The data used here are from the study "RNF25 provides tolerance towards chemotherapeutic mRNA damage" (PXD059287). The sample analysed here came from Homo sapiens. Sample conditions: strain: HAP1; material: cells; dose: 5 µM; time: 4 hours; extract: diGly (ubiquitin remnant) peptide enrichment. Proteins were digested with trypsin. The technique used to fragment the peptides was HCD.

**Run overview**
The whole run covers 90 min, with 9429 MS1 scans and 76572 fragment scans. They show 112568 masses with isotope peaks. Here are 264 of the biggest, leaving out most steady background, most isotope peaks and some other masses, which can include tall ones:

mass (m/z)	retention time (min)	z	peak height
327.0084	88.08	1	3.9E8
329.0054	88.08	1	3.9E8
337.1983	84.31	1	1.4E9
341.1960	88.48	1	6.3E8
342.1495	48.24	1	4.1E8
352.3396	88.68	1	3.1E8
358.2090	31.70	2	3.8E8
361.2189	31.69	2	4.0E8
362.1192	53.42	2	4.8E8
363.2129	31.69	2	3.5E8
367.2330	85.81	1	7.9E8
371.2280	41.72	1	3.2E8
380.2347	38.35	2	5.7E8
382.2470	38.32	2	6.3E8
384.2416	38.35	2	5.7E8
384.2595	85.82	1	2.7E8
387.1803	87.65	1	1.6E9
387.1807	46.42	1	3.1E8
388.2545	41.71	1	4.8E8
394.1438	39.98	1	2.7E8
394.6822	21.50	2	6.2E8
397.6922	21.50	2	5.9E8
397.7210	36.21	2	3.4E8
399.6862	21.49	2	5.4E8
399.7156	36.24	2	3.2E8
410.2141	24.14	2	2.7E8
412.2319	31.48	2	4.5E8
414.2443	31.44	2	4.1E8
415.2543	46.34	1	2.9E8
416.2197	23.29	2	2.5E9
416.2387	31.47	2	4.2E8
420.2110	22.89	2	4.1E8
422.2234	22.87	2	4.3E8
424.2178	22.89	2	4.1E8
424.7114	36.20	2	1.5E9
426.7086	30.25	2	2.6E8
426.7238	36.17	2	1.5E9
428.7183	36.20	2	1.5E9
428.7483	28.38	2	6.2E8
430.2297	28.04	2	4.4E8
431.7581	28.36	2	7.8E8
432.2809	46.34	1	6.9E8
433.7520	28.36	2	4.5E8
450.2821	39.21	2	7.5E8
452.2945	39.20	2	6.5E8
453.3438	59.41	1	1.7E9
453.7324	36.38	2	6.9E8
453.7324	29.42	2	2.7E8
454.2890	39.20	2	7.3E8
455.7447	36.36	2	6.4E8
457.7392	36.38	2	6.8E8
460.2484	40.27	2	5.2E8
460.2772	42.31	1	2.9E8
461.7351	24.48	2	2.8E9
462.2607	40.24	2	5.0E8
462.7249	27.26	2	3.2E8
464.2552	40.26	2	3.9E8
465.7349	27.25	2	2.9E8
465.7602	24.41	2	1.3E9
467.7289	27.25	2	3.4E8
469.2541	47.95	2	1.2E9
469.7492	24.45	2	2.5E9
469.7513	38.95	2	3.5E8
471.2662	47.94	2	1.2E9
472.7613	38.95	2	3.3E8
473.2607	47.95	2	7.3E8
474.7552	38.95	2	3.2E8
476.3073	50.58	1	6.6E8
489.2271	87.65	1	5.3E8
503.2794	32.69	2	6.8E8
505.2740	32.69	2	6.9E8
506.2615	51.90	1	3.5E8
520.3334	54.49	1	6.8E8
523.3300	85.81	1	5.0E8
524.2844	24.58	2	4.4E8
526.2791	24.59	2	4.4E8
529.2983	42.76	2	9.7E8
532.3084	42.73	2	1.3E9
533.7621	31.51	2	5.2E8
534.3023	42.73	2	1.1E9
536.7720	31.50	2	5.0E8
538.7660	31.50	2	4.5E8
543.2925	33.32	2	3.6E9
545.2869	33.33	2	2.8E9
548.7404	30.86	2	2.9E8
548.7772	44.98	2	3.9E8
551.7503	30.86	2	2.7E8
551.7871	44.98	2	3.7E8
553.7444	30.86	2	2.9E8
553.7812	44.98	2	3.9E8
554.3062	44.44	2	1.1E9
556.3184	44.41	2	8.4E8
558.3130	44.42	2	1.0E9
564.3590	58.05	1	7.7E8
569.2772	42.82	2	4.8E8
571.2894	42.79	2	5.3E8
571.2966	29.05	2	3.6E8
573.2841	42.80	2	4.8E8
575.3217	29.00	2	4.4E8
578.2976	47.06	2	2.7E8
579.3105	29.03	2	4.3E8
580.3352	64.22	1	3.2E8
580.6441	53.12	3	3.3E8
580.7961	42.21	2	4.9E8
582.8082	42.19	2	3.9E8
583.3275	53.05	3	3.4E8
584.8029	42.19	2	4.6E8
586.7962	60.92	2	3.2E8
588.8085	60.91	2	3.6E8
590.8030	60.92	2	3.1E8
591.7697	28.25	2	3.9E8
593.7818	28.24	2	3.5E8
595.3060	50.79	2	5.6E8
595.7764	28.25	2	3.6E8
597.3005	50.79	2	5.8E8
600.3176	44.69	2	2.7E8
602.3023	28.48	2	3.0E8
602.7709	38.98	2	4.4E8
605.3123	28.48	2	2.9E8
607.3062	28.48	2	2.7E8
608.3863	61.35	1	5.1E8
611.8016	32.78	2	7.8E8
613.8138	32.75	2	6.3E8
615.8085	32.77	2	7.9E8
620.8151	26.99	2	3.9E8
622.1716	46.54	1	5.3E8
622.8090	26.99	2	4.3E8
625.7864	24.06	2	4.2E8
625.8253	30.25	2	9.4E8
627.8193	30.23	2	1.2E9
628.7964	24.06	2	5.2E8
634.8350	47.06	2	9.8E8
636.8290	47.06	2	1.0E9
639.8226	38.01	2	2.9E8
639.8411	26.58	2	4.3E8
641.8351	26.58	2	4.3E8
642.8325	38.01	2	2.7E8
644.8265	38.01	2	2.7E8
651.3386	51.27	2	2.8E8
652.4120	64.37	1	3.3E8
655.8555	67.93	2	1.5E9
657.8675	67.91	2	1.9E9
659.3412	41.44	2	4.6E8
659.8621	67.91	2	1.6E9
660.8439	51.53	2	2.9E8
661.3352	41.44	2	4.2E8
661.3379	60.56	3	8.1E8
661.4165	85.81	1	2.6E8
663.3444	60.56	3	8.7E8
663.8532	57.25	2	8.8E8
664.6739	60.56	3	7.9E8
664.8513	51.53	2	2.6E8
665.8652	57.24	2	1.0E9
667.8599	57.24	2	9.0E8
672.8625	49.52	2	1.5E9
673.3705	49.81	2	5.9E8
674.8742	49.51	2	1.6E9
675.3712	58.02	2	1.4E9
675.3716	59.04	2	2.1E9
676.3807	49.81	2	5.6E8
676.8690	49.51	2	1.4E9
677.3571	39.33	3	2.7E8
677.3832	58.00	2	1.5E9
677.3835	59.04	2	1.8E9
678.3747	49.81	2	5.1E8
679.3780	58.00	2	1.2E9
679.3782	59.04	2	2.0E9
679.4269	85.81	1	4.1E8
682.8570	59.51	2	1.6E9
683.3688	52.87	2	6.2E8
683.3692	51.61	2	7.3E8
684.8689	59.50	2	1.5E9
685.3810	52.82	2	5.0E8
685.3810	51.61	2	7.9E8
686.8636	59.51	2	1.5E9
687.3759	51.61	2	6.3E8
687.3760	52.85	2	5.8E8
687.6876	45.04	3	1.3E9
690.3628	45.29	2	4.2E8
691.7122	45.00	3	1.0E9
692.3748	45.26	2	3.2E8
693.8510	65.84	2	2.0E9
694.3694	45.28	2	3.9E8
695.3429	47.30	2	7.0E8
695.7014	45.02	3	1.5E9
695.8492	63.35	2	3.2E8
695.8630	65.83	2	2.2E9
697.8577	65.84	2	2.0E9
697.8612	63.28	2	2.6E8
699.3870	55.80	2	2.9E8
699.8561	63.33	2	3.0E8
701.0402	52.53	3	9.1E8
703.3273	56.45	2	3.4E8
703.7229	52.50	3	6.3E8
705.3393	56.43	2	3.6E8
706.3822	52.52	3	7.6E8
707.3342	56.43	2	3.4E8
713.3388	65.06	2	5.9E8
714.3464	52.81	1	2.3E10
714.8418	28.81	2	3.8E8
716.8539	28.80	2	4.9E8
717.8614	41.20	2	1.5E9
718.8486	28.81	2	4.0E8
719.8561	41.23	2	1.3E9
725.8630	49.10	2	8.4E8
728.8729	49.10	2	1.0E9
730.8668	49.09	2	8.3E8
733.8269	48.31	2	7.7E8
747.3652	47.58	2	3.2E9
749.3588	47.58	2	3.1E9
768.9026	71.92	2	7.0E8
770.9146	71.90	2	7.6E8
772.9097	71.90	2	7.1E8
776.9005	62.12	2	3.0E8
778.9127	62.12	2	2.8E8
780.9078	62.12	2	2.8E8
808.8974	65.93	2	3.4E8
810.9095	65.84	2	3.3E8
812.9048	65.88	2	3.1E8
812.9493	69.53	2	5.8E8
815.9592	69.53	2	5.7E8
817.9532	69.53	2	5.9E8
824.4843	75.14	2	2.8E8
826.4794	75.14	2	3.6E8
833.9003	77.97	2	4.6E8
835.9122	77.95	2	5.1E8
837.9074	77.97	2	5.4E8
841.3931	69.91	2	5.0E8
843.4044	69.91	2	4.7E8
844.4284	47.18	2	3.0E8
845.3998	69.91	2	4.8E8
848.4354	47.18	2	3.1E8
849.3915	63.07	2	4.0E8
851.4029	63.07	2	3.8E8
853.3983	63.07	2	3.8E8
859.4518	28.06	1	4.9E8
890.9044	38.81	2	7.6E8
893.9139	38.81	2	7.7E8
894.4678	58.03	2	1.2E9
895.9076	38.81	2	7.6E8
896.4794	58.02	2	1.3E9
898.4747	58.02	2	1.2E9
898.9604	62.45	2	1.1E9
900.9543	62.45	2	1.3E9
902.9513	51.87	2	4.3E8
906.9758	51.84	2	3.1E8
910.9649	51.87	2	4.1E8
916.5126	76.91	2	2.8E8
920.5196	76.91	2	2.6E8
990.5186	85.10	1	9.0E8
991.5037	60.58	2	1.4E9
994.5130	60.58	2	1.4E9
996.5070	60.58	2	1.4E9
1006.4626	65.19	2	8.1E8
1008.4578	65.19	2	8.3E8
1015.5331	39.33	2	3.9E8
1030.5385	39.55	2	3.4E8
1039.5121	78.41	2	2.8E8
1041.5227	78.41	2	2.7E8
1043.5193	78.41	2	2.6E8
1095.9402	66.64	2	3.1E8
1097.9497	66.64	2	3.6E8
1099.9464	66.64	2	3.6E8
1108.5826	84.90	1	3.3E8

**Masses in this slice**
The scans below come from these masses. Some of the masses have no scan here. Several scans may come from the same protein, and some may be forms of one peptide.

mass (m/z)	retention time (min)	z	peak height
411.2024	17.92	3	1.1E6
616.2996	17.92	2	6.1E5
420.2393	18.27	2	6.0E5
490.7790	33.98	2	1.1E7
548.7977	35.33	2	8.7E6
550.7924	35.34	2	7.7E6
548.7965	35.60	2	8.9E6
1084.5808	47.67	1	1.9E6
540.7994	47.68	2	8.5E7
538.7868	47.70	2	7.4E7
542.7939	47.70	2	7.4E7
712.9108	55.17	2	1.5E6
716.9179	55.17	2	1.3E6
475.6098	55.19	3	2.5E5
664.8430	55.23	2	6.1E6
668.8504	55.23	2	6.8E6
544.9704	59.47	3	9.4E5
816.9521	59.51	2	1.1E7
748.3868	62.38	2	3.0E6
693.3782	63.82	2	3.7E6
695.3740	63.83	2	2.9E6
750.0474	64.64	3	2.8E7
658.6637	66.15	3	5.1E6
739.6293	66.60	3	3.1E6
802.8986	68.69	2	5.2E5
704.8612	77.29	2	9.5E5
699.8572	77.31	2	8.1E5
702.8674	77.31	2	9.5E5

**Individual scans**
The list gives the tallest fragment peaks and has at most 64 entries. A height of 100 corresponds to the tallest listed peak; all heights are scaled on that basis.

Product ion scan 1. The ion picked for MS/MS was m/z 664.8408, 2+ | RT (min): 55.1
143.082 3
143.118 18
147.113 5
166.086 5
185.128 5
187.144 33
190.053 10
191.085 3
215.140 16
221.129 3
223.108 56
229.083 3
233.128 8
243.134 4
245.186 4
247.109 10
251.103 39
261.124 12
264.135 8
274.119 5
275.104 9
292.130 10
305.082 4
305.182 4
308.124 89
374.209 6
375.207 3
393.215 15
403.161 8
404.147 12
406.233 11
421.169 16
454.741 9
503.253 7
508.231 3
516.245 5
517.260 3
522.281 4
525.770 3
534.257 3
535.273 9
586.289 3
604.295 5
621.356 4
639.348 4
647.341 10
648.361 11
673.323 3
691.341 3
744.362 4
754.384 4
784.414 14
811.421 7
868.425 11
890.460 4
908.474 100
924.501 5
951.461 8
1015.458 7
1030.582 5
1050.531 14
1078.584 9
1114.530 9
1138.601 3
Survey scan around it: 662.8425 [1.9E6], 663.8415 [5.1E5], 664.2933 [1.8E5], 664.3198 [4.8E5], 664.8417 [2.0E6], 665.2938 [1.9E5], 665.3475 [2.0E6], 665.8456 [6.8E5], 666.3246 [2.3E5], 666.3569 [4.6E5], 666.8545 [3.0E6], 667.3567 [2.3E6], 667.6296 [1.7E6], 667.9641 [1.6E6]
Assignment: SYGIPYIETSAK
ID confidence: confident, 99%
Source protein: GTPase HRas (HRAS, P01112)
Fragment ions:
mz,ion
908.474,y8
308.124,b3
223.108,a2
251.103,b2
215.140,internal IE-CO
261.124,internal PY
406.233,y4
648.361,y6
535.273,y5
454.741,y8^2+
1078.584,y10
233.128,internal PY-CO
503.253,internal PYIE
811.421,y7
374.209,internal IPY
147.113,y1
604.295,internal PYIET
890.460,y8-H2O
243.134,internal IE
305.182,y3
517.260,y5-H2O

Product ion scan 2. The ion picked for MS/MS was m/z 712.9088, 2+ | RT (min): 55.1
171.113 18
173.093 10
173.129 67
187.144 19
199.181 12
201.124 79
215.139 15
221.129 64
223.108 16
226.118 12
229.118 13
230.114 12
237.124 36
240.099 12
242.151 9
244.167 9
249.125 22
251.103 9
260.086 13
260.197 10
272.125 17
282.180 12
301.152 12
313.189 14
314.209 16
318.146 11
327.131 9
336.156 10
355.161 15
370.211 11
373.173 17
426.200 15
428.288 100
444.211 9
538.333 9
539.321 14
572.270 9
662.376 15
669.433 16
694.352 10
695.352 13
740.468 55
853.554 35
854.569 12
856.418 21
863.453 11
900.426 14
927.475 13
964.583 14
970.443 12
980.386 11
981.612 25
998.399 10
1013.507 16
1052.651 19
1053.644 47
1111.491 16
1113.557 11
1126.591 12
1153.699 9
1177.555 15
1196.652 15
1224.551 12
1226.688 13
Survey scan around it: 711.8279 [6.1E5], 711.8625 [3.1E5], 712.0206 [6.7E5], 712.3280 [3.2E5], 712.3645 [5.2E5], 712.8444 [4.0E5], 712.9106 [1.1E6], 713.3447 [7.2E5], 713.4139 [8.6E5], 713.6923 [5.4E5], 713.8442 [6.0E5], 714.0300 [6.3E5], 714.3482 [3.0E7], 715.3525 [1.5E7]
Assignment: GDVTAQIALQPALK
ID confidence: confident, 99%
Source protein: Superoxide dismutase [Mn], mitochondrial (SOD2, P04179)
Fragment ions:
mz,ion
428.288,y4
740.468,y7
853.554,y8
981.612,y9
1052.651,y10
373.173,b4
272.125,b3
314.209,y3-NH3
669.433,y6
426.200,b5-H2O
355.161,b4-H2O
539.321,y5-NH3
313.189,internal AQI
964.583,y9-NH3
301.152,internal TAQ
282.180,internal PAL
260.197,y2
444.211,b5
572.270,b6
1153.699,y11

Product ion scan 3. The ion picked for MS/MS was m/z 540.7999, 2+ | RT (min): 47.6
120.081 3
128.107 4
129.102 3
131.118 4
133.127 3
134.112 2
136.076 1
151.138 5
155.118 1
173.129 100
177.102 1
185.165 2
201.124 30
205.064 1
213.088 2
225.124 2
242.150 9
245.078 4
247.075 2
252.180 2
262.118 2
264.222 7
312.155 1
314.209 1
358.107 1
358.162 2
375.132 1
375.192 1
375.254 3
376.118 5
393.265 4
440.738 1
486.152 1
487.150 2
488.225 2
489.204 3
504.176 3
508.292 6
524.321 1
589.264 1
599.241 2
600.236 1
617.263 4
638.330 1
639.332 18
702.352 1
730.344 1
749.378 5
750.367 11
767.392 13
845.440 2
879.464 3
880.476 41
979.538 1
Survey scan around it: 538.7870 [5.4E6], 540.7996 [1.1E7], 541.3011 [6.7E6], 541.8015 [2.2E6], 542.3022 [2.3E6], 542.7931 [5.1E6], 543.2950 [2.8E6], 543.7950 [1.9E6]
Assignment: TVLQMDELK[Label:2H(4)]
ID confidence: confident, 99%
Source protein: Exosome RNA helicase MTR4 (MTREX, P42285)
Fragment ions:
mz,ion
173.129,a2
880.476,y7
201.124,b2
639.332,y5
767.392,y6
750.367,y6-NH3
242.150,internal LQ
264.222,y2
508.292,y4
376.118,internal MDE
151.138,y1
749.378,y6-H2O
245.078,internal DE
393.265,y3
375.254,y3-H2O
133.127,y1-H2O
504.176,internal QMDE
489.204,internal MDEL
358.162,internal DEL
134.112,y1-NH3
247.075,internal MD
314.209,b3
375.192,y6-H2O^2+
979.538,y8
440.738,y7^2+
358.107,internal MDE-H2O
375.132,internal QMD

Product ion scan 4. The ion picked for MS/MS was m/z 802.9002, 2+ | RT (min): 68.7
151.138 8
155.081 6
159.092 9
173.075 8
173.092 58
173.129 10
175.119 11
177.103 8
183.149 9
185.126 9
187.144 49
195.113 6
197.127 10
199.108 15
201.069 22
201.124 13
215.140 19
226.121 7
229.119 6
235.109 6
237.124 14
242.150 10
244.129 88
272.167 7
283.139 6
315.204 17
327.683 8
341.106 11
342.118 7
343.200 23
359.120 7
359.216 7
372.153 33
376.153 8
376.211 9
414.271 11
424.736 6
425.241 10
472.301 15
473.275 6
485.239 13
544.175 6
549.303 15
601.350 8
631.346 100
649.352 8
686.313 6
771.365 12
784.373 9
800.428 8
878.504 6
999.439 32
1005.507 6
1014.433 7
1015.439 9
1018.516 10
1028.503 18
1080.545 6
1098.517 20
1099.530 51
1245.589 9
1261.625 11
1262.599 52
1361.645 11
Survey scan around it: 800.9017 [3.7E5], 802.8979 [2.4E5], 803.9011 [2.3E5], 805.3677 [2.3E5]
Assignment: TAAVYAC[+125.0477]AQELGFK[+8.0142]
ID confidence: fairly confident, 90%
Source protein: ATPase family AAA domain-containing protein 5 (ATAD5, Q96QE3)
Fragment ions:
mz,ion
244.129,b3
173.092,b2
1262.599,y10
1099.530,y9
343.200,b4
1028.503,y8
315.204,a4
472.301,y4
1361.645,y11
242.150,internal AAV
1245.589,y10-NH3
800.428,y7
601.350,y5
226.121,b3-H2O
359.216,y3
155.081,b2-H2O

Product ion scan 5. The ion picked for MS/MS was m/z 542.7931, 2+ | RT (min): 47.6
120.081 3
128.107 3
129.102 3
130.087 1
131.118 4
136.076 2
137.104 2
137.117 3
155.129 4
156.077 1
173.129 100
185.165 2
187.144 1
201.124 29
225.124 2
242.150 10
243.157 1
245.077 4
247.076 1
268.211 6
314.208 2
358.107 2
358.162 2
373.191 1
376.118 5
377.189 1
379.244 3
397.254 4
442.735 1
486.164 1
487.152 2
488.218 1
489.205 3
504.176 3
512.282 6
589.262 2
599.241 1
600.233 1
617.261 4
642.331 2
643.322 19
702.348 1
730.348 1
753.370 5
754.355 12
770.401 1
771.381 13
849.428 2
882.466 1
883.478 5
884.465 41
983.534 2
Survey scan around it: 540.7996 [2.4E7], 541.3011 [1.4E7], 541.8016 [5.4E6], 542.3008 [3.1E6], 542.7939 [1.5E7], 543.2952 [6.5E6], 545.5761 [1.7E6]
Against scan 3, the neutral mass is about 3.99 Da heavier. Recurring here: that scan's b2 and b3. Shifted by that mass: that scan's y1 to 155.129, y2 to 268.211, y3 to 397.254, y4 to 512.282, y5 to 643.322.
Assignment: TVLQMDELK[Label:13C(6)15N(2)]
ID confidence: confident, 99%
Source protein: Exosome RNA helicase MTR4 (MTREX, P42285)
Fragment ions:
mz,ion
173.129,a2
884.465,y7
201.124,b2
643.322,y5
771.381,y6
754.355,y6-NH3
242.150,internal LQ
268.211,y2
512.282,y4
376.118,internal MDE
753.370,y6-H2O
397.254,y3
155.129,y1
245.077,internal DE
379.244,y3-H2O
489.205,internal MDEL
137.117,y1-H2O
504.176,internal QMDE
358.162,internal DEL
314.208,b3
358.107,internal MDE-H2O
983.534,y8
247.076,internal MD
488.218,internal LQMD
442.735,y7^2+
377.189,y6-H2O^2+
373.191,internal LQM

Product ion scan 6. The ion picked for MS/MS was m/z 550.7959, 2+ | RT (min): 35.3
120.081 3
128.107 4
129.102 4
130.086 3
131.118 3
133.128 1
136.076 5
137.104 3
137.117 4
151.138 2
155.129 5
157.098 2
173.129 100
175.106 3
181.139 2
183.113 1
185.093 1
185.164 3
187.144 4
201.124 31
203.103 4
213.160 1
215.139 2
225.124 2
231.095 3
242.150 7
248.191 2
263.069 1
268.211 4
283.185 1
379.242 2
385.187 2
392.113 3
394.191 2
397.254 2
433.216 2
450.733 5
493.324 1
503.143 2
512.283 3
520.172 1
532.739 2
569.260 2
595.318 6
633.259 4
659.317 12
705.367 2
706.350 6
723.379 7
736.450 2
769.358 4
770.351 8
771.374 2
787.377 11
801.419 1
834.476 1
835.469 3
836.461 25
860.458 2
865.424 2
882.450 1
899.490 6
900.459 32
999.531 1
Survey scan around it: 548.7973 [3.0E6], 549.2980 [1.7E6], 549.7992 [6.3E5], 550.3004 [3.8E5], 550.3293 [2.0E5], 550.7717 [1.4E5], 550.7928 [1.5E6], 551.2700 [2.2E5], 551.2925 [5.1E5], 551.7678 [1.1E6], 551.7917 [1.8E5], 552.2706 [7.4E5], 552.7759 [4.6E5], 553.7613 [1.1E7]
Against scan 5, the neutral mass is about 16.01 Da heavier. Shared peaks include scan 5's b2, y1, y2, y3 and y4. Moved by the same mass, divided by the ion's charge: that scan's y5 to 659.317, y6 to 787.377, y7 to 900.459, y7^2+ to 450.733, y8 to 999.531.
Assignment: TVLQM[Oxidation]DELK[Label:13C(6)15N(2)]
ID confidence: fairly confident, 90%
Source protein: Exosome RNA helicase MTR4 (MTREX, P42285)
Fragment ions:
mz,ion
173.129,a2
900.459,y7
201.124,b2
836.461,y7-CH4SO
659.317,y5
787.377,y6
770.351,y6-NH3
242.150,internal LQ
723.379,y6-CH4SO
595.318,y5-CH4SO
155.129,y1
450.733,y7^2+
769.358,y6-H2O
268.211,y2
137.117,y1-H2O
512.283,y4
392.113,internal M[Oxidation]DE
185.164,internal VL-CO
379.242,y3-H2O
385.187,y6-H2O^2+
397.254,y3
394.191,y6^2+
183.113,b2-H2O
520.172,internal QM[Oxidation]DE
263.069,internal M[Oxidation]D
213.160,internal VL
882.450,y7-H2O
999.531,y8

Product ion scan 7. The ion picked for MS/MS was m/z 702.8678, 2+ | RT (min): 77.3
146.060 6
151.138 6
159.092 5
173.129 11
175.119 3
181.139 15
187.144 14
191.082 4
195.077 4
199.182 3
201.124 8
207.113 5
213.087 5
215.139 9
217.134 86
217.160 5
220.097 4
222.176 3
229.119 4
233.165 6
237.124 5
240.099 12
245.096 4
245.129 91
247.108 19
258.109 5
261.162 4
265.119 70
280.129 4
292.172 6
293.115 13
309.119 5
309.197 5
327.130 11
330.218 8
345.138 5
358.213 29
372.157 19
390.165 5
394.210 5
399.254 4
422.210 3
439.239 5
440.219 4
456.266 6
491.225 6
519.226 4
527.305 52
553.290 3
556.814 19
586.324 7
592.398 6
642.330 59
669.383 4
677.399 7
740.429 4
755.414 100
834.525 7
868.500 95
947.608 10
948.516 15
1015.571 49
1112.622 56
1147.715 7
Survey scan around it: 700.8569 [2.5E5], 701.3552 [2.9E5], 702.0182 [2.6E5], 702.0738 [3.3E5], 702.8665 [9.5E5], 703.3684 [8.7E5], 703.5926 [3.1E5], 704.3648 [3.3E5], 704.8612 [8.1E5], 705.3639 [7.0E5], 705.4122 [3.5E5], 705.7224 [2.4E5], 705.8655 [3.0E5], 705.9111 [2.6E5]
Assignment: EYPFILDAFQR[Label:13C(6)]
ID confidence: confident, 99%
Source protein: Exosome RNA helicase MTR4 (MTREX, P42285)
Fragment ions:
mz,ion
755.414,y6
868.500,y7
245.129,internal PF
217.134,internal PF-CO
265.119,a2
642.330,y5
1112.622,y9
527.305,y4
1015.571,y8
358.213,internal PFI
372.157,b3-H2O
556.814,y9^2+
181.139,y1
293.115,b2
201.124,internal LD-CO
586.324,internal PFILD
456.266,y3
292.172,y2-NH3
233.165,internal FI-CO
390.165,b3
309.197,y2
439.239,y3-NH3
519.226,b4-H2O
229.119,internal LD
261.162,internal FI

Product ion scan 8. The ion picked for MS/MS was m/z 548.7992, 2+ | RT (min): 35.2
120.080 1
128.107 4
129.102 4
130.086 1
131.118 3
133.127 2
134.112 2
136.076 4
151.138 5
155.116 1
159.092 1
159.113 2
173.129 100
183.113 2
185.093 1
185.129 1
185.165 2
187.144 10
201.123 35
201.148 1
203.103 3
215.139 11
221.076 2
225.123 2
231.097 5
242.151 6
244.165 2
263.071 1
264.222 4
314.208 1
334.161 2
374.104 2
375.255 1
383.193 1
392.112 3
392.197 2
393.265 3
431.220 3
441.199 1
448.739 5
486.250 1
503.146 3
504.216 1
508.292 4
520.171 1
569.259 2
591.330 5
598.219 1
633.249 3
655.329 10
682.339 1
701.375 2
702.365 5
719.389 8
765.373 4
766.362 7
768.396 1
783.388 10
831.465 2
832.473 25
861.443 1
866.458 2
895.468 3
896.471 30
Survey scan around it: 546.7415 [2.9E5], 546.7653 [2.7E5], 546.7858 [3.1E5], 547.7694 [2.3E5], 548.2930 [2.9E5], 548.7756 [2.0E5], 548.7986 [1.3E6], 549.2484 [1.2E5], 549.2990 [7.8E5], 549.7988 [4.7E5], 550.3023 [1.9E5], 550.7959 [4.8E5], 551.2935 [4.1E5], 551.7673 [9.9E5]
Against scan 3, the neutral mass is about 16.00 Da heavier. Recurring here: that scan's b2, b3, y1, y2, y3 and y4. Shifted by that mass, divided by the ion's charge: that scan's y5 to 655.329, y6 to 783.388, y7 to 896.471, y7^2+ to 448.739.
Assignment: TVLQM[Oxidation]DELK[Label:2H(4)]
ID confidence: confident, 99%
Source protein: Exosome RNA helicase MTR4 (MTREX, P42285)
Fragment ions:
mz,ion
173.129,a2
201.123,b2
896.471,y7
832.473,y7-CH4SO
783.388,y6
655.329,y5
719.389,y6-CH4SO
766.362,y6-NH3
242.151,internal LQ
448.739,y7^2+
591.330,y5-CH4SO
151.138,y1
508.292,y4
264.222,y2
765.373,y6-H2O
392.112,internal M[Oxidation]DE
393.265,y3
134.112,y1-NH3
133.127,y1-H2O
183.113,b2-H2O
392.197,y6^2+
374.104,internal M[Oxidation]DE-H2O
375.255,y3-H2O
383.193,y6-H2O^2+
263.071,internal M[Oxidation]D
504.216,internal LQM[Oxidation]D
314.208,b3
520.171,internal QM[Oxidation]DE

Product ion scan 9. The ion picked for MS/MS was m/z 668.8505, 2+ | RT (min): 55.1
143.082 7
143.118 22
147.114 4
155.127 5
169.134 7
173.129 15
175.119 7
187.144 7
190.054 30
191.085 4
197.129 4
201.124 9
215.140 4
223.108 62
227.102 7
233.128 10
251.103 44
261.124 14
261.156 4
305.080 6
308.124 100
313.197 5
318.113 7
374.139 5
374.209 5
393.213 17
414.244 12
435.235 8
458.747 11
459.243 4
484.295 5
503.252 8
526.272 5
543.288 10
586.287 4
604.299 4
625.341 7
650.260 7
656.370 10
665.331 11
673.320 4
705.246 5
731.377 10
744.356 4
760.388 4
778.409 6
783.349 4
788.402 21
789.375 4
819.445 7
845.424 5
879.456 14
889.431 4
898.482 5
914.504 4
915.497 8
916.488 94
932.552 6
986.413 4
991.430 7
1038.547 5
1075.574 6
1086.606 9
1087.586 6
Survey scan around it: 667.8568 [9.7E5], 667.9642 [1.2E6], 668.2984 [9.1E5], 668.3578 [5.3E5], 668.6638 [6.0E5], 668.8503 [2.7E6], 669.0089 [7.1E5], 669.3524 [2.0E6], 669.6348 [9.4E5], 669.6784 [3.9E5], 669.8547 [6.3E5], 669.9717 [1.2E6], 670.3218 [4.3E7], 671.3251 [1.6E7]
Relative to scan 1, the neutral mass is about 8.02 Da heavier. Shared peaks include that scan's b2 and b3. Moved by the same mass: scan 1's y1 to 155.127, y3 to 313.197, y4 to 414.244, y5 to 543.288, y6 to 656.370.
Assignment: SYGIPYIETSAK[Label:13C(6)15N(2)]
ID confidence: confident, 99%
Source protein: GTPase HRas (HRAS, P01112)
Fragment ions:
mz,ion
308.124,b3
916.488,y8
223.108,a2
251.103,b2
261.124,internal PY
414.244,y4
458.747,y8^2+
543.288,y5
656.370,y6
233.128,internal PY-CO
503.252,internal PYIE
374.209,internal IPY
313.197,y3
898.482,y8-H2O
155.127,y1
604.299,internal PYIET

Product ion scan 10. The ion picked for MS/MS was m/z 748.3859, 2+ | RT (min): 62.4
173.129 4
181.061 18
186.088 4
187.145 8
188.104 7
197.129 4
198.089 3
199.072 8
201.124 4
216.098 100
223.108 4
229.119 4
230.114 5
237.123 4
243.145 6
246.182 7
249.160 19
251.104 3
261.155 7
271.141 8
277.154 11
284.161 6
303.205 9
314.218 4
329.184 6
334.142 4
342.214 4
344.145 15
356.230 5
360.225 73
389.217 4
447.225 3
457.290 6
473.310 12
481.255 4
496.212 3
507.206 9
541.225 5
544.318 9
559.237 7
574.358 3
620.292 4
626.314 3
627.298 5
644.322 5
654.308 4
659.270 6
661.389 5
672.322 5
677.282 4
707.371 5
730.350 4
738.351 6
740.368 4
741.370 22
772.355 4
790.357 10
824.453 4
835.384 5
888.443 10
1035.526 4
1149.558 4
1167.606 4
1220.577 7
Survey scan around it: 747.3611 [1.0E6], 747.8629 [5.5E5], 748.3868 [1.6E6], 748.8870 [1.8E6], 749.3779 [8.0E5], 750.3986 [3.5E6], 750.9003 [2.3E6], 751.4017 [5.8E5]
Assignment: SQIDDLYSTIK[GG]V
ID confidence: confident, 99%
Source protein: Long-chain-fatty-acid--CoA ligase 1 (ACSL1, P33121)
Fragment ions:
mz,ion
216.098,b2
360.225,y2
249.160,internal LY-CO
344.145,internal IDD
473.310,y3
277.154,internal LY
507.206,internal DDLY
199.072,b2-NH3
559.237,b5
188.104,a2
329.184,b3
672.322,b6
644.322,a6
835.384,b7
661.389,y5
356.230,internal IK[GG]
541.225,b5-H2O
201.124,internal ID-CO
654.308,b6-H2O
342.214,y2-H2O
223.108,internal YS-CO
824.453,y6
229.119,internal ID
251.104,internal YS
574.358,y4
198.089,b2-H2O

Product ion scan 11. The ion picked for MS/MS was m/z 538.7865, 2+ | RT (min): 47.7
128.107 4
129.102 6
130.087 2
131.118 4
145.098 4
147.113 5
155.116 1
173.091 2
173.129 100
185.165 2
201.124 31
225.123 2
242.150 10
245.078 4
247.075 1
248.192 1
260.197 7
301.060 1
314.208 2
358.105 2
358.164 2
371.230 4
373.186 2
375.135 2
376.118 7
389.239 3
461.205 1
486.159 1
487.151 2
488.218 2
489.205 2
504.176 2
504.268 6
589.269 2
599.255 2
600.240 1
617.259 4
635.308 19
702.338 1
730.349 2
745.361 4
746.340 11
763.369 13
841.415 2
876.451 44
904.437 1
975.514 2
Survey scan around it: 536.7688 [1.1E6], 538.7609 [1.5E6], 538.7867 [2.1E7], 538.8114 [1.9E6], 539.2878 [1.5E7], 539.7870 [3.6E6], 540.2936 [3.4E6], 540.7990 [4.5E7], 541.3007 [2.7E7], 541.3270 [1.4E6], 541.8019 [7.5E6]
Against scan 3, the neutral mass is about 4.03 Da lighter. Recurring here: that scan's b2 and b3. Shifted by that mass: that scan's y1 to 147.113, y2 to 260.197, y3 to 389.239, y4 to 504.268, y5 to 635.308.
Assignment: TVLQMDELK
ID confidence: confident, 99%
Source protein: Exosome RNA helicase MTR4 (MTREX, P42285)
Fragment ions:
mz,ion
173.129,a2
876.451,y7
201.124,b2
635.308,y5
763.369,y6
746.340,y6-NH3
242.150,internal LQ
376.118,internal MDE
260.197,y2
504.268,y4
129.102,y1-H2O
147.113,y1
245.078,internal DE
745.361,y6-H2O
371.230,y3-H2O
389.239,y3
489.205,internal MDEL
504.176,internal QMDE
358.105,internal MDE-H2O
130.087,y1-NH3
358.164,internal DEL
373.186,y6-H2O^2+
975.514,y8
488.218,internal LQMD
375.135,internal QMD
314.208,b3
247.075,internal MD

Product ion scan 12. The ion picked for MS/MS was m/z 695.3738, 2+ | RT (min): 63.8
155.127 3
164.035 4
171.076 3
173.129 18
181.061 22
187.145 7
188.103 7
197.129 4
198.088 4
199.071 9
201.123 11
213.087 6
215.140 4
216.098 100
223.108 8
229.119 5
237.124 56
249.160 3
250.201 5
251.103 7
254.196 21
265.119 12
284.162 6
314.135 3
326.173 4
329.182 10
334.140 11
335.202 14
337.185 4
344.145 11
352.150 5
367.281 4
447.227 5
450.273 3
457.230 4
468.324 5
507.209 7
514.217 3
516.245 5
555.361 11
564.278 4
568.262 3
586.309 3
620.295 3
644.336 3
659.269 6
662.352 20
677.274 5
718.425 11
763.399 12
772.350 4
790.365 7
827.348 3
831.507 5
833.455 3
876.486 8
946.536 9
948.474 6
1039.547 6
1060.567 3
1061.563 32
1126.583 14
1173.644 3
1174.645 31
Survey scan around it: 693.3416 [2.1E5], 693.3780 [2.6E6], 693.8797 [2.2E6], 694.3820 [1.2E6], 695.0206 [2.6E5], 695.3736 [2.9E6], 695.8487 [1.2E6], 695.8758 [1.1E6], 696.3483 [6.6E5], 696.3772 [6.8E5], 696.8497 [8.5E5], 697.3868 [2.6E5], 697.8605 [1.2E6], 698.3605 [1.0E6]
Relative to scan 10, this peptide measures about 106.02 Da lighter. Shared peaks include that scan's b2 and b3. Moved by the same mass: that scan's y2 to 254.196, y3 to 367.281, y4 to 468.324, y5 to 555.361, y6 to 718.425.
Assignment: SQIDDLYSTIK[Label:13C(6)15N(2)]V
ID confidence: confident, 99%
Source protein: Long-chain-fatty-acid--CoA ligase 1 (ACSL1, P33121)
Fragment ions:
mz,ion
216.098,b2
1061.563,y9
1174.645,y10
254.196,y2
334.140,internal YST-H2O
555.361,y5
344.145,internal IDD
718.425,y6
201.123,internal ID-CO
329.182,b3
199.071,b2-NH3
946.536,y8
223.108,internal YS-CO
507.209,internal DDLY
187.145,internal TI-CO
251.103,internal YS
188.103,a2
831.507,y7
229.119,internal ID
352.150,internal YST
468.324,y4
250.201,internal IK[Label:13C(6)15N(2)]
198.088,b2-H2O
215.140,internal TI
197.129,internal TI-H2O
367.281,y3
457.230,internal IDDL

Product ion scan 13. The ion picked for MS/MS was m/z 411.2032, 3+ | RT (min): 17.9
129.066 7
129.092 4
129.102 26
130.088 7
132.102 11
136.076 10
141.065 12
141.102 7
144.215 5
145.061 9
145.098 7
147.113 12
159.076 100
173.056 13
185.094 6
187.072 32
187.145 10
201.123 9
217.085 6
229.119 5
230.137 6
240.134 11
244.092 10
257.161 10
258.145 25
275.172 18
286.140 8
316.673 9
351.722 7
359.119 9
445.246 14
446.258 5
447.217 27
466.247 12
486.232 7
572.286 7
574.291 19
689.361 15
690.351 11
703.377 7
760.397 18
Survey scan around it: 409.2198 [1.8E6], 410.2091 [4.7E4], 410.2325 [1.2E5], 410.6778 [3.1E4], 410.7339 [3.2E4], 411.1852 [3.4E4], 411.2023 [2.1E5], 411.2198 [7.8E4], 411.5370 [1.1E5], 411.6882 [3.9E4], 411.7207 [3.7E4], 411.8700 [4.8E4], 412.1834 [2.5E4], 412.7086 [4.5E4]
Assignment: DAGDLAK[GG]GDQK
ID confidence: confident, 99%
Source protein: Exosome RNA helicase MTR4 (MTREX, P42285)
Fragment ions:
mz,ion
159.076,a2
187.072,b2
447.217,y4
129.102,y1-H2O
258.145,y2-NH3
760.397,y6
275.172,y2
689.361,y5
173.056,internal GD
147.113,y1
257.161,y2-H2O
244.092,b3
359.119,b4
201.123,internal DL-CO
145.061,internal GD-CO
286.140,internal GDL
130.088,y1-NH3
486.232,internal AK[GG]GD
129.066,internal AG
229.119,internal DL

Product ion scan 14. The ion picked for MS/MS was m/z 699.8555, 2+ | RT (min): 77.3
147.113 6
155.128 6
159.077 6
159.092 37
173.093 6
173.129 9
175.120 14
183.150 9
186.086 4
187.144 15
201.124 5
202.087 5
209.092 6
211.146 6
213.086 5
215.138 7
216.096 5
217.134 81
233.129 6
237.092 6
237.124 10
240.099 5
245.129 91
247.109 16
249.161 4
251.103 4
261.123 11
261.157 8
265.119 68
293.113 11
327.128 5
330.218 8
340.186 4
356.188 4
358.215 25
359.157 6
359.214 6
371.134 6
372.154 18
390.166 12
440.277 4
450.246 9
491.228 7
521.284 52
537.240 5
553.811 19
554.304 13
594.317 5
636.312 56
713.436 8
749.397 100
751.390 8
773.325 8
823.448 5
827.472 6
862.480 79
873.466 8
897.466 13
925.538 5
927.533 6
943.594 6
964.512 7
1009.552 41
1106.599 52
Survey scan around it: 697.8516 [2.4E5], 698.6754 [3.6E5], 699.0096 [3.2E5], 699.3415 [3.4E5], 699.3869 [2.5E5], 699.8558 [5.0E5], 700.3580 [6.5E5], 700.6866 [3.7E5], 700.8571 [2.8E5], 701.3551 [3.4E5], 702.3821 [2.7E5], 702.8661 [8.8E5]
Against scan 7, the neutral mass is about 6.02 Da lighter. Recurring here: scan 7's b2 and b3. Moved by the same mass: that scan's y1 to 175.120, y3 to 450.246, y4 to 521.284, y5 to 636.312, y6 to 749.397.
Assignment: EYPFILDAFQR
ID confidence: confident, 99%
Source protein: Exosome RNA helicase MTR4 (MTREX, P42285)
Fragment ions:
mz,ion
749.397,y6
245.129,internal PF
217.134,internal PF-CO
862.480,y7
265.119,a2
636.312,y5
521.284,y4
1106.599,y9
1009.552,y8
358.215,internal PFI
553.811,y9^2+
372.154,b3-H2O
175.120,y1
390.166,b3
261.123,internal YP
293.113,b2
450.246,y3
233.129,internal YP-CO
537.240,b4

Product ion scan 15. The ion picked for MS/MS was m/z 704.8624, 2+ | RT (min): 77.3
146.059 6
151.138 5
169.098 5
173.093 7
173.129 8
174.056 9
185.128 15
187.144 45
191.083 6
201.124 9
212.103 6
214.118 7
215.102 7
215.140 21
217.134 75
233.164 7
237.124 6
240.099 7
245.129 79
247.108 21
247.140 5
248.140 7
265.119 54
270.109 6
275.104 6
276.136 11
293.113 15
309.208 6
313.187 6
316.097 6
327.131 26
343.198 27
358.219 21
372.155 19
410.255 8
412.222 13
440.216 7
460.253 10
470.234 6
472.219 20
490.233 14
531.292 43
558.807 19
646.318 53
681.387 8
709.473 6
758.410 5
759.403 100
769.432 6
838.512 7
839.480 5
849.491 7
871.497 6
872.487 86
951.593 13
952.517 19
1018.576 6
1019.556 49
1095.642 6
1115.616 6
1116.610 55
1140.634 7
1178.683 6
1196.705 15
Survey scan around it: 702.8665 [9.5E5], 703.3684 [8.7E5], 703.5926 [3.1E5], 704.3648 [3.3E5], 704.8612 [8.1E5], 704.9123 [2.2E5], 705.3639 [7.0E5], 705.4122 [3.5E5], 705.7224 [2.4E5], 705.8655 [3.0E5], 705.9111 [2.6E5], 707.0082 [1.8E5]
Against scan 14, this peptide measures about 10.01 Da heavier. Shared peaks include that scan's b2. Shifted by that mass: that scan's y1 to 185.128, y3 to 460.253, y4 to 531.292, y5 to 646.318, y6 to 759.403.
Assignment: EYPFILDAFQR[Label:13C(6)15N(4)]
ID confidence: confident, 99%
Source protein: Exosome RNA helicase MTR4 (MTREX, P42285)
Fragment ions:
mz,ion
759.403,y6
872.487,y7
245.129,internal PF
217.134,internal PF-CO
1116.610,y9
265.119,a2
646.318,y5
1019.556,y8
531.292,y4
558.807,y9^2+
372.155,b3-H2O
293.113,b2
185.128,y1
276.136,internal FQ
460.253,y3
248.140,internal FQ-CO
313.187,y2
275.104,b2-H2O

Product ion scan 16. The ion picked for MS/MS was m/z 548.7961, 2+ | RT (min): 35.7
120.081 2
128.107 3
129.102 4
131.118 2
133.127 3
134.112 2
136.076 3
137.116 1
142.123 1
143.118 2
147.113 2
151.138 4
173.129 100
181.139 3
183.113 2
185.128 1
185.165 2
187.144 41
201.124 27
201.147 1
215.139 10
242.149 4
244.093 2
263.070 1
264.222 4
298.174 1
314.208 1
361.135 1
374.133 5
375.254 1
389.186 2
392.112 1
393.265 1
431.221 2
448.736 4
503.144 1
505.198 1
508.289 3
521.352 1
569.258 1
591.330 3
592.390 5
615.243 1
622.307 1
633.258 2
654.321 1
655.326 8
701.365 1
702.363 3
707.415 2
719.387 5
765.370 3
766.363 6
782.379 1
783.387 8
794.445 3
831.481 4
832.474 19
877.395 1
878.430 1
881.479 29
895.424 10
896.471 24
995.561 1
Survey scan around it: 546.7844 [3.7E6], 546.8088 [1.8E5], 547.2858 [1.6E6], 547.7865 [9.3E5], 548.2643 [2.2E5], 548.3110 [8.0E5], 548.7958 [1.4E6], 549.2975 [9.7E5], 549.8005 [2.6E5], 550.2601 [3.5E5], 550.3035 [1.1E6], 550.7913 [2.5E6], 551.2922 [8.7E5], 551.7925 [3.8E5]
Same precursor as scan 8 and at about the same time. Recurring here: that scan's y1, y2, y3, y4, y5, y6, y7 and y7^2+.
Assignment: TVLQM[Oxidation]DELK[Label:2H(4)]
ID confidence: confident, 99%
Source protein: Exosome RNA helicase MTR4 (MTREX, P42285)
Fragment ions:
mz,ion
173.129,a2
201.124,b2
896.471,y7
832.474,y7-CH4SO
783.387,y6
655.326,y5
766.363,y6-NH3
719.387,y6-CH4SO
242.149,internal LQ
151.138,y1
448.736,y7^2+
264.222,y2
765.370,y6-H2O
591.330,y5-CH4SO
133.127,y1-H2O
508.289,y4
134.112,y1-NH3
389.186,internal LQM[Oxidation]
183.113,b2-H2O
392.112,internal M[Oxidation]DE
393.265,y3
263.070,internal M[Oxidation]D
375.254,y3-H2O
505.198,internal M[Oxidation]DEL
314.208,b3

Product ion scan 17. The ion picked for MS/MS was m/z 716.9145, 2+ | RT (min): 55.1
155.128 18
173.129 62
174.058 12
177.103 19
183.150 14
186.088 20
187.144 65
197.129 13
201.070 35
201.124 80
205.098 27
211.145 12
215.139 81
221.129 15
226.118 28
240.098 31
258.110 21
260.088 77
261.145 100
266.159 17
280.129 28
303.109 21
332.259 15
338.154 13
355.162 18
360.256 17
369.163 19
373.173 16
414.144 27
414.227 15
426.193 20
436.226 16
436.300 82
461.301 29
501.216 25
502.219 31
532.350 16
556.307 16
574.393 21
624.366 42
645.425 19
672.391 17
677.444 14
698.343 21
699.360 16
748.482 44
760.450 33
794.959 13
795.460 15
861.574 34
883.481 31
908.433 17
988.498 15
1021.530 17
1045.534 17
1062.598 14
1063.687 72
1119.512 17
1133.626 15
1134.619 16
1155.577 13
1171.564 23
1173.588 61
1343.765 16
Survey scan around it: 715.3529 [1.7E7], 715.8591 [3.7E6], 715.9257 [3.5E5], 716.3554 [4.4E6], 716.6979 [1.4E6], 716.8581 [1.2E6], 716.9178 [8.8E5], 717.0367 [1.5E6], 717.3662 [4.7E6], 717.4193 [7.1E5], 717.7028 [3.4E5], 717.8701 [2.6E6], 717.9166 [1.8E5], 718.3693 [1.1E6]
Relative to scan 2, the neutral mass is about 8.01 Da heavier. Shared peaks include scan 2's b4. Moved by the same mass: that scan's y4 to 436.300, y6 to 677.444, y7 to 748.482, y8 to 861.574.
Assignment: GDVTAQIALQPALK[Label:13C(6)15N(2)]
ID confidence: leaning, 70%
Source protein: Superoxide dismutase [Mn], mitochondrial (SOD2, P04179), if the peptide is right
Fragment ions:
mz,ion
436.300,y4
748.482,y7
861.574,y8
426.193,b5-H2O
155.128,y1
355.162,b4-H2O
373.173,b4
677.444,y6

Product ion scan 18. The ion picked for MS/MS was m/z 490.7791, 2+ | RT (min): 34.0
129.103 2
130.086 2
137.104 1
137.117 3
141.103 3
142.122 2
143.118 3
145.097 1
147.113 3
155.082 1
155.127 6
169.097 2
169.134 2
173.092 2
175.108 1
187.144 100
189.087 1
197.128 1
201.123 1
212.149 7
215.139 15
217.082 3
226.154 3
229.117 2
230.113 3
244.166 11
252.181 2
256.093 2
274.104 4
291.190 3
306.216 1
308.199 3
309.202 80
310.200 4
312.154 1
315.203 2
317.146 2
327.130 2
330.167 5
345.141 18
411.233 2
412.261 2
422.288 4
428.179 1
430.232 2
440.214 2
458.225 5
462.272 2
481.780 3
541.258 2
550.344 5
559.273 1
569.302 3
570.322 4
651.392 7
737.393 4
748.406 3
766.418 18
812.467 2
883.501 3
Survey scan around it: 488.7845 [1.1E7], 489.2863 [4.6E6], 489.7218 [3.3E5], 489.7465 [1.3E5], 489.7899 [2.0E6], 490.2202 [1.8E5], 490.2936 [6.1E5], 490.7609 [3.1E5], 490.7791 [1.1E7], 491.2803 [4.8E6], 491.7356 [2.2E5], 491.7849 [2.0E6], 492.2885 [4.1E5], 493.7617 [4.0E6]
Assignment: TLDTGAIPGK[Label:13C(6)15N(2)]
ID confidence: confident, 99%
Source protein: ATPase family AAA domain-containing protein 5 (ATAD5, Q96QE3)
Fragment ions:
mz,ion
187.144,a2
309.202,y3
766.418,y8
345.141,internal DTGA
215.139,b2
212.149,y2
651.392,y7
155.127,y1
550.344,y6
330.167,b3
422.288,y4
274.104,internal DTG
230.113,internal TGA
217.082,internal DT
291.190,y3-H2O
748.406,y8-H2O
137.117,y1-H2O
541.258,b6-H2O
229.117,internal LD
256.093,internal DTG-H2O
155.082,internal PG
201.123,internal LD-CO
197.128,b2-H2O
559.273,b6
189.087,internal DT-CO
312.154,b3-H2O

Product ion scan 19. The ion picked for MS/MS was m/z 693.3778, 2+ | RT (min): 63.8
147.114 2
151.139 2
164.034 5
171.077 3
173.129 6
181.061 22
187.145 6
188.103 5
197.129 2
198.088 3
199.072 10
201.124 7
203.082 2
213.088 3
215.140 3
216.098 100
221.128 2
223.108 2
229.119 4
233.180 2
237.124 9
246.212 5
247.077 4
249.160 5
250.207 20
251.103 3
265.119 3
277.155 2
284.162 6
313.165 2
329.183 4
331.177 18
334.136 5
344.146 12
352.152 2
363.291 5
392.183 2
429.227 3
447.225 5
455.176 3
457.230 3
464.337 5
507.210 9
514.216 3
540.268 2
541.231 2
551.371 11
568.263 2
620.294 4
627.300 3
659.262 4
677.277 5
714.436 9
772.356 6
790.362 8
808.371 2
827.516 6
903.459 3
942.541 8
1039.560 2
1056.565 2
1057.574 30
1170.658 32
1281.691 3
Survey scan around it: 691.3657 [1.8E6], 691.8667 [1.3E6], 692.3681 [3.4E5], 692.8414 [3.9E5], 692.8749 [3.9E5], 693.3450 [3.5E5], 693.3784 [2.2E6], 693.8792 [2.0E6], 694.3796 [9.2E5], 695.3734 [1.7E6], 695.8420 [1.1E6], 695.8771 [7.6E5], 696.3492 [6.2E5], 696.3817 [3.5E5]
Against scan 12, this peptide measures about 3.99 Da lighter. Recurring here: scan 12's b2 and b3. Shifted by that mass: that scan's y2 to 250.207, y3 to 363.291, y4 to 464.337, y5 to 551.371, y6 to 714.436.
Assignment: SQIDDLYSTIK[Label:2H(4)]V
ID confidence: confident, 99%
Source protein: Long-chain-fatty-acid--CoA ligase 1 (ACSL1, P33121)
Fragment ions:
mz,ion
216.098,b2
1170.658,y10
1057.574,y9
250.207,y2
344.146,internal IDD
551.371,y5
199.072,b2-NH3
714.436,y6
507.210,internal DDLY
942.541,y8
201.124,internal ID-CO
827.516,y7
187.145,internal TI-CO
188.103,a2
464.337,y4
249.160,internal LY-CO
246.212,internal IK[Label:2H(4)]
363.291,y3
329.183,b3
229.119,internal ID
198.088,b2-H2O
1281.691,y11-NH3
215.140,internal TI
457.230,internal IDDL
251.103,internal YS
233.180,y2-NH3
352.152,internal YST
197.129,internal TI-H2O
277.155,internal LY
223.108,internal YS-CO
541.231,b5-H2O
392.183,internal DLY
1039.560,y9-H2O

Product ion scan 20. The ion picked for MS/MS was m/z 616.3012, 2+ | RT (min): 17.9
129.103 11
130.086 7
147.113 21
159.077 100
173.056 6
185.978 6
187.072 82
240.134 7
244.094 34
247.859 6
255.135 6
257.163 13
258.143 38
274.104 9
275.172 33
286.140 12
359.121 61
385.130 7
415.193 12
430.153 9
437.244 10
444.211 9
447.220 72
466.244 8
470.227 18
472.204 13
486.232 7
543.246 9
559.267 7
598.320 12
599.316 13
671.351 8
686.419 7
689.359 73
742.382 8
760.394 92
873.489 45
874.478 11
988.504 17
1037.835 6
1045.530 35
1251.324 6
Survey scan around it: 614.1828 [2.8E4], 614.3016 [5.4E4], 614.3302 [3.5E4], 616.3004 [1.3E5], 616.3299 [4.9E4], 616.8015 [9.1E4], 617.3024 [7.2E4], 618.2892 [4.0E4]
Same neutral mass as scan 13, at another charge and at about the same time. The peaks in common include that scan's b2, b3, b4, y1, y2, y4, y5 and y6.
Assignment: DAGDLAK[GG]GDQK
ID confidence: confident, 99%
Source protein: Exosome RNA helicase MTR4 (MTREX, P42285)
Fragment ions:
mz,ion
159.077,a2
760.394,y6
187.072,b2
689.359,y5
447.220,y4
359.121,b4
873.489,y7
258.143,y2-NH3
1045.530,y9
244.094,b3
275.172,y2
147.113,y1
988.504,y8
472.204,b5
257.163,y2-H2O
286.140,internal GDL
415.193,internal K[GG]GD
129.103,y1-H2O
437.244,y7^2+
543.246,b6
444.211,a5
742.382,y6-H2O
671.351,y5-H2O
130.086,y1-NH3
486.232,internal AK[GG]GD
173.056,internal GD

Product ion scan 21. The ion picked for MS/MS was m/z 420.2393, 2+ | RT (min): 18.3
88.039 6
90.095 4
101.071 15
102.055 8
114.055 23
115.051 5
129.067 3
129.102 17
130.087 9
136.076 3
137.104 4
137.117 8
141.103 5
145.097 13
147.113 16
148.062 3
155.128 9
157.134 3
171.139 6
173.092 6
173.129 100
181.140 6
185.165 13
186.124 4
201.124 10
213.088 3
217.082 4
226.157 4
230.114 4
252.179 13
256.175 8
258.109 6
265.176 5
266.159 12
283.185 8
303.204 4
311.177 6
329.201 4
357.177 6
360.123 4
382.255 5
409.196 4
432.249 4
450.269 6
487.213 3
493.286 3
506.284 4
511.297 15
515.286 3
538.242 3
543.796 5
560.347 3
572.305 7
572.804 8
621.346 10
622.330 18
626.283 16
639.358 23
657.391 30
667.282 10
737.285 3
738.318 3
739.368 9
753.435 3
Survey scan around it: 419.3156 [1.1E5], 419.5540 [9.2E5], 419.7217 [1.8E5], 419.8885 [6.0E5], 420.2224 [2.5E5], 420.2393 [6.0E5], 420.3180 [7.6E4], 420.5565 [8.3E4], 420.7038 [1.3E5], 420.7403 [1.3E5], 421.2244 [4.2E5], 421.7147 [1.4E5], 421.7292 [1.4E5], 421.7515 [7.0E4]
Assignment: SIQEVQK[Label:13C(6)15N(2)]
ID confidence: confident, 99%
Source protein: Exosome RNA helicase MTR4 (MTREX, P42285)
Fragment ions:
mz,ion
173.129,a2
639.358,y5
622.330,y5-NH3
101.071,immonium Q
511.297,y4
266.159,y2-NH3
201.124,b2
621.346,y5-H2O
155.128,y1
137.117,y1-H2O
102.055,immonium E
283.185,y2
357.177,internal QEV
382.255,y3
265.176,y2-H2O
493.286,y4-H2O

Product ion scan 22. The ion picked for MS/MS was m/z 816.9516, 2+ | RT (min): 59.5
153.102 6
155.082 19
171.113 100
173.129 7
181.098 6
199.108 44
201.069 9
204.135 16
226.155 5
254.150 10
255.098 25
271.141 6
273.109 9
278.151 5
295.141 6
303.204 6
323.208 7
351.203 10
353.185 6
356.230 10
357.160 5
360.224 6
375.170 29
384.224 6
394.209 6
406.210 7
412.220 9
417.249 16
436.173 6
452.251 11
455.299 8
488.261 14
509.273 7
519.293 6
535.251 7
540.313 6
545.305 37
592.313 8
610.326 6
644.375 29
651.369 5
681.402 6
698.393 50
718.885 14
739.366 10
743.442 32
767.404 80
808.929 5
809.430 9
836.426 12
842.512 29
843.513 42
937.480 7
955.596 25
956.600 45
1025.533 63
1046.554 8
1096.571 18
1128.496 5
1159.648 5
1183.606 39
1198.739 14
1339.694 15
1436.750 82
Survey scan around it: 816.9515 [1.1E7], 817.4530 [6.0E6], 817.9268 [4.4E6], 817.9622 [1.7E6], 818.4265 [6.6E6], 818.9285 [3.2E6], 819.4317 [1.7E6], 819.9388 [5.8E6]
Assignment: [Acetyl]-TEYK[GG]LVVVGAGGVGK
ID confidence: confident, 99%
Source protein: GTPase HRas (HRAS, P01112) (or a close relative)
Fragment ions:
mz,ion
545.305,y7
743.442,y9
842.512,y10
644.375,y8
255.098,b2-H2O
955.596,y11
204.135,y2
417.249,y5
273.109,b2
455.299,internal K[GG]LV
535.251,internal EYK[GG]
271.141,internal GGVG
519.293,internal YK[GG]L
303.204,y3
360.224,y4
436.173,b3

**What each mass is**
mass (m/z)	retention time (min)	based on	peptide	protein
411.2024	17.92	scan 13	DAGDLAK[GG]GDQK	MTREX
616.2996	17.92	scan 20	DAGDLAK[GG]GDQK	MTREX
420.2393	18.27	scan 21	SIQEVQK[Label:13C(6)15N(2)]	MTREX
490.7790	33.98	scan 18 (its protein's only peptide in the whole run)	TLDTGAIPGK[Label:13C(6)15N(2)]	ATAD5 (rests on one peptide)
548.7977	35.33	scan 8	TVLQM[Oxidation]DELK[Label:2H(4)]	MTREX
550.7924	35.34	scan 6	TVLQM[Oxidation]DELK[Label:13C(6)15N(2)]	MTREX
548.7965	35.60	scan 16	TVLQM[Oxidation]DELK[Label:2H(4)]	MTREX
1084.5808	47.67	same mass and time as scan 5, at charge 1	TVLQMDELK[Label:13C(6)15N(2)]	MTREX
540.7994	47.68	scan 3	TVLQMDELK[Label:2H(4)]	MTREX
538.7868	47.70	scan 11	TVLQMDELK	MTREX
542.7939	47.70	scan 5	TVLQMDELK[Label:13C(6)15N(2)]	MTREX
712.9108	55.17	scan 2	GDVTAQIALQPALK	SOD2
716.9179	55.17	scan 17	GDVTAQIALQPALK[Label:13C(6)15N(2)] (uncertain)	SOD2, if the peptide is right
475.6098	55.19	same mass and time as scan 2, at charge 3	GDVTAQIALQPALK	SOD2
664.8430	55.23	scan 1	SYGIPYIETSAK	HRAS
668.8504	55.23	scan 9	SYGIPYIETSAK[Label:13C(6)15N(2)]	HRAS
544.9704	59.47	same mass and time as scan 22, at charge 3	[Acetyl]-TEYK[GG]LVVVGAGGVGK	HRAS (or a close relative)
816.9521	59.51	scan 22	[Acetyl]-TEYK[GG]LVVVGAGGVGK	HRAS (or a close relative)
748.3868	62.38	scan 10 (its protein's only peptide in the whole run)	SQIDDLYSTIK[GG]V	ACSL1 (rests on one peptide)
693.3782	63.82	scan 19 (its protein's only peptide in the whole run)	SQIDDLYSTIK[Label:2H(4)]V	ACSL1 (rests on one peptide)
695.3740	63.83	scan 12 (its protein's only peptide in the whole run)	SQIDDLYSTIK[Label:13C(6)15N(2)]V	ACSL1 (rests on one peptide)
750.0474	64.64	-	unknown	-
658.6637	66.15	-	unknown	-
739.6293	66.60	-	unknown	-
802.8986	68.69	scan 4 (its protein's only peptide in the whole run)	TAAVYAC[+125.0477]AQELGFK[+8.0142]	ATAD5 (rests on one peptide)
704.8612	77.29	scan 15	EYPFILDAFQR[Label:13C(6)15N(4)]	MTREX
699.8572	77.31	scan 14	EYPFILDAFQR	MTREX
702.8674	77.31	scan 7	EYPFILDAFQR[Label:13C(6)]	MTREX

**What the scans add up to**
- Scans 1, 9 and 22: 2 peptides of GTPase HRas (HRAS, P01112). These scans cover residues 2-16 and 136-147 of its 189 residues. 1 of the peptides could also come from a close relative.
- Scans 3, 5, 6, 7, 8, 11, 13, 14, 15, 16, 20 and 21: 4 peptides of Exosome RNA helicase MTR4 (MTREX, P42285). These scans cover residues 135-145, 352-362, 762-768 and 844-852 of its 1042 residues.
- Scans 4 and 18: 2 peptides of ATPase family AAA domain-containing protein 5 (ATAD5, Q96QE3). These scans cover residues 485-494 and 1139-1152 of its 1844 residues.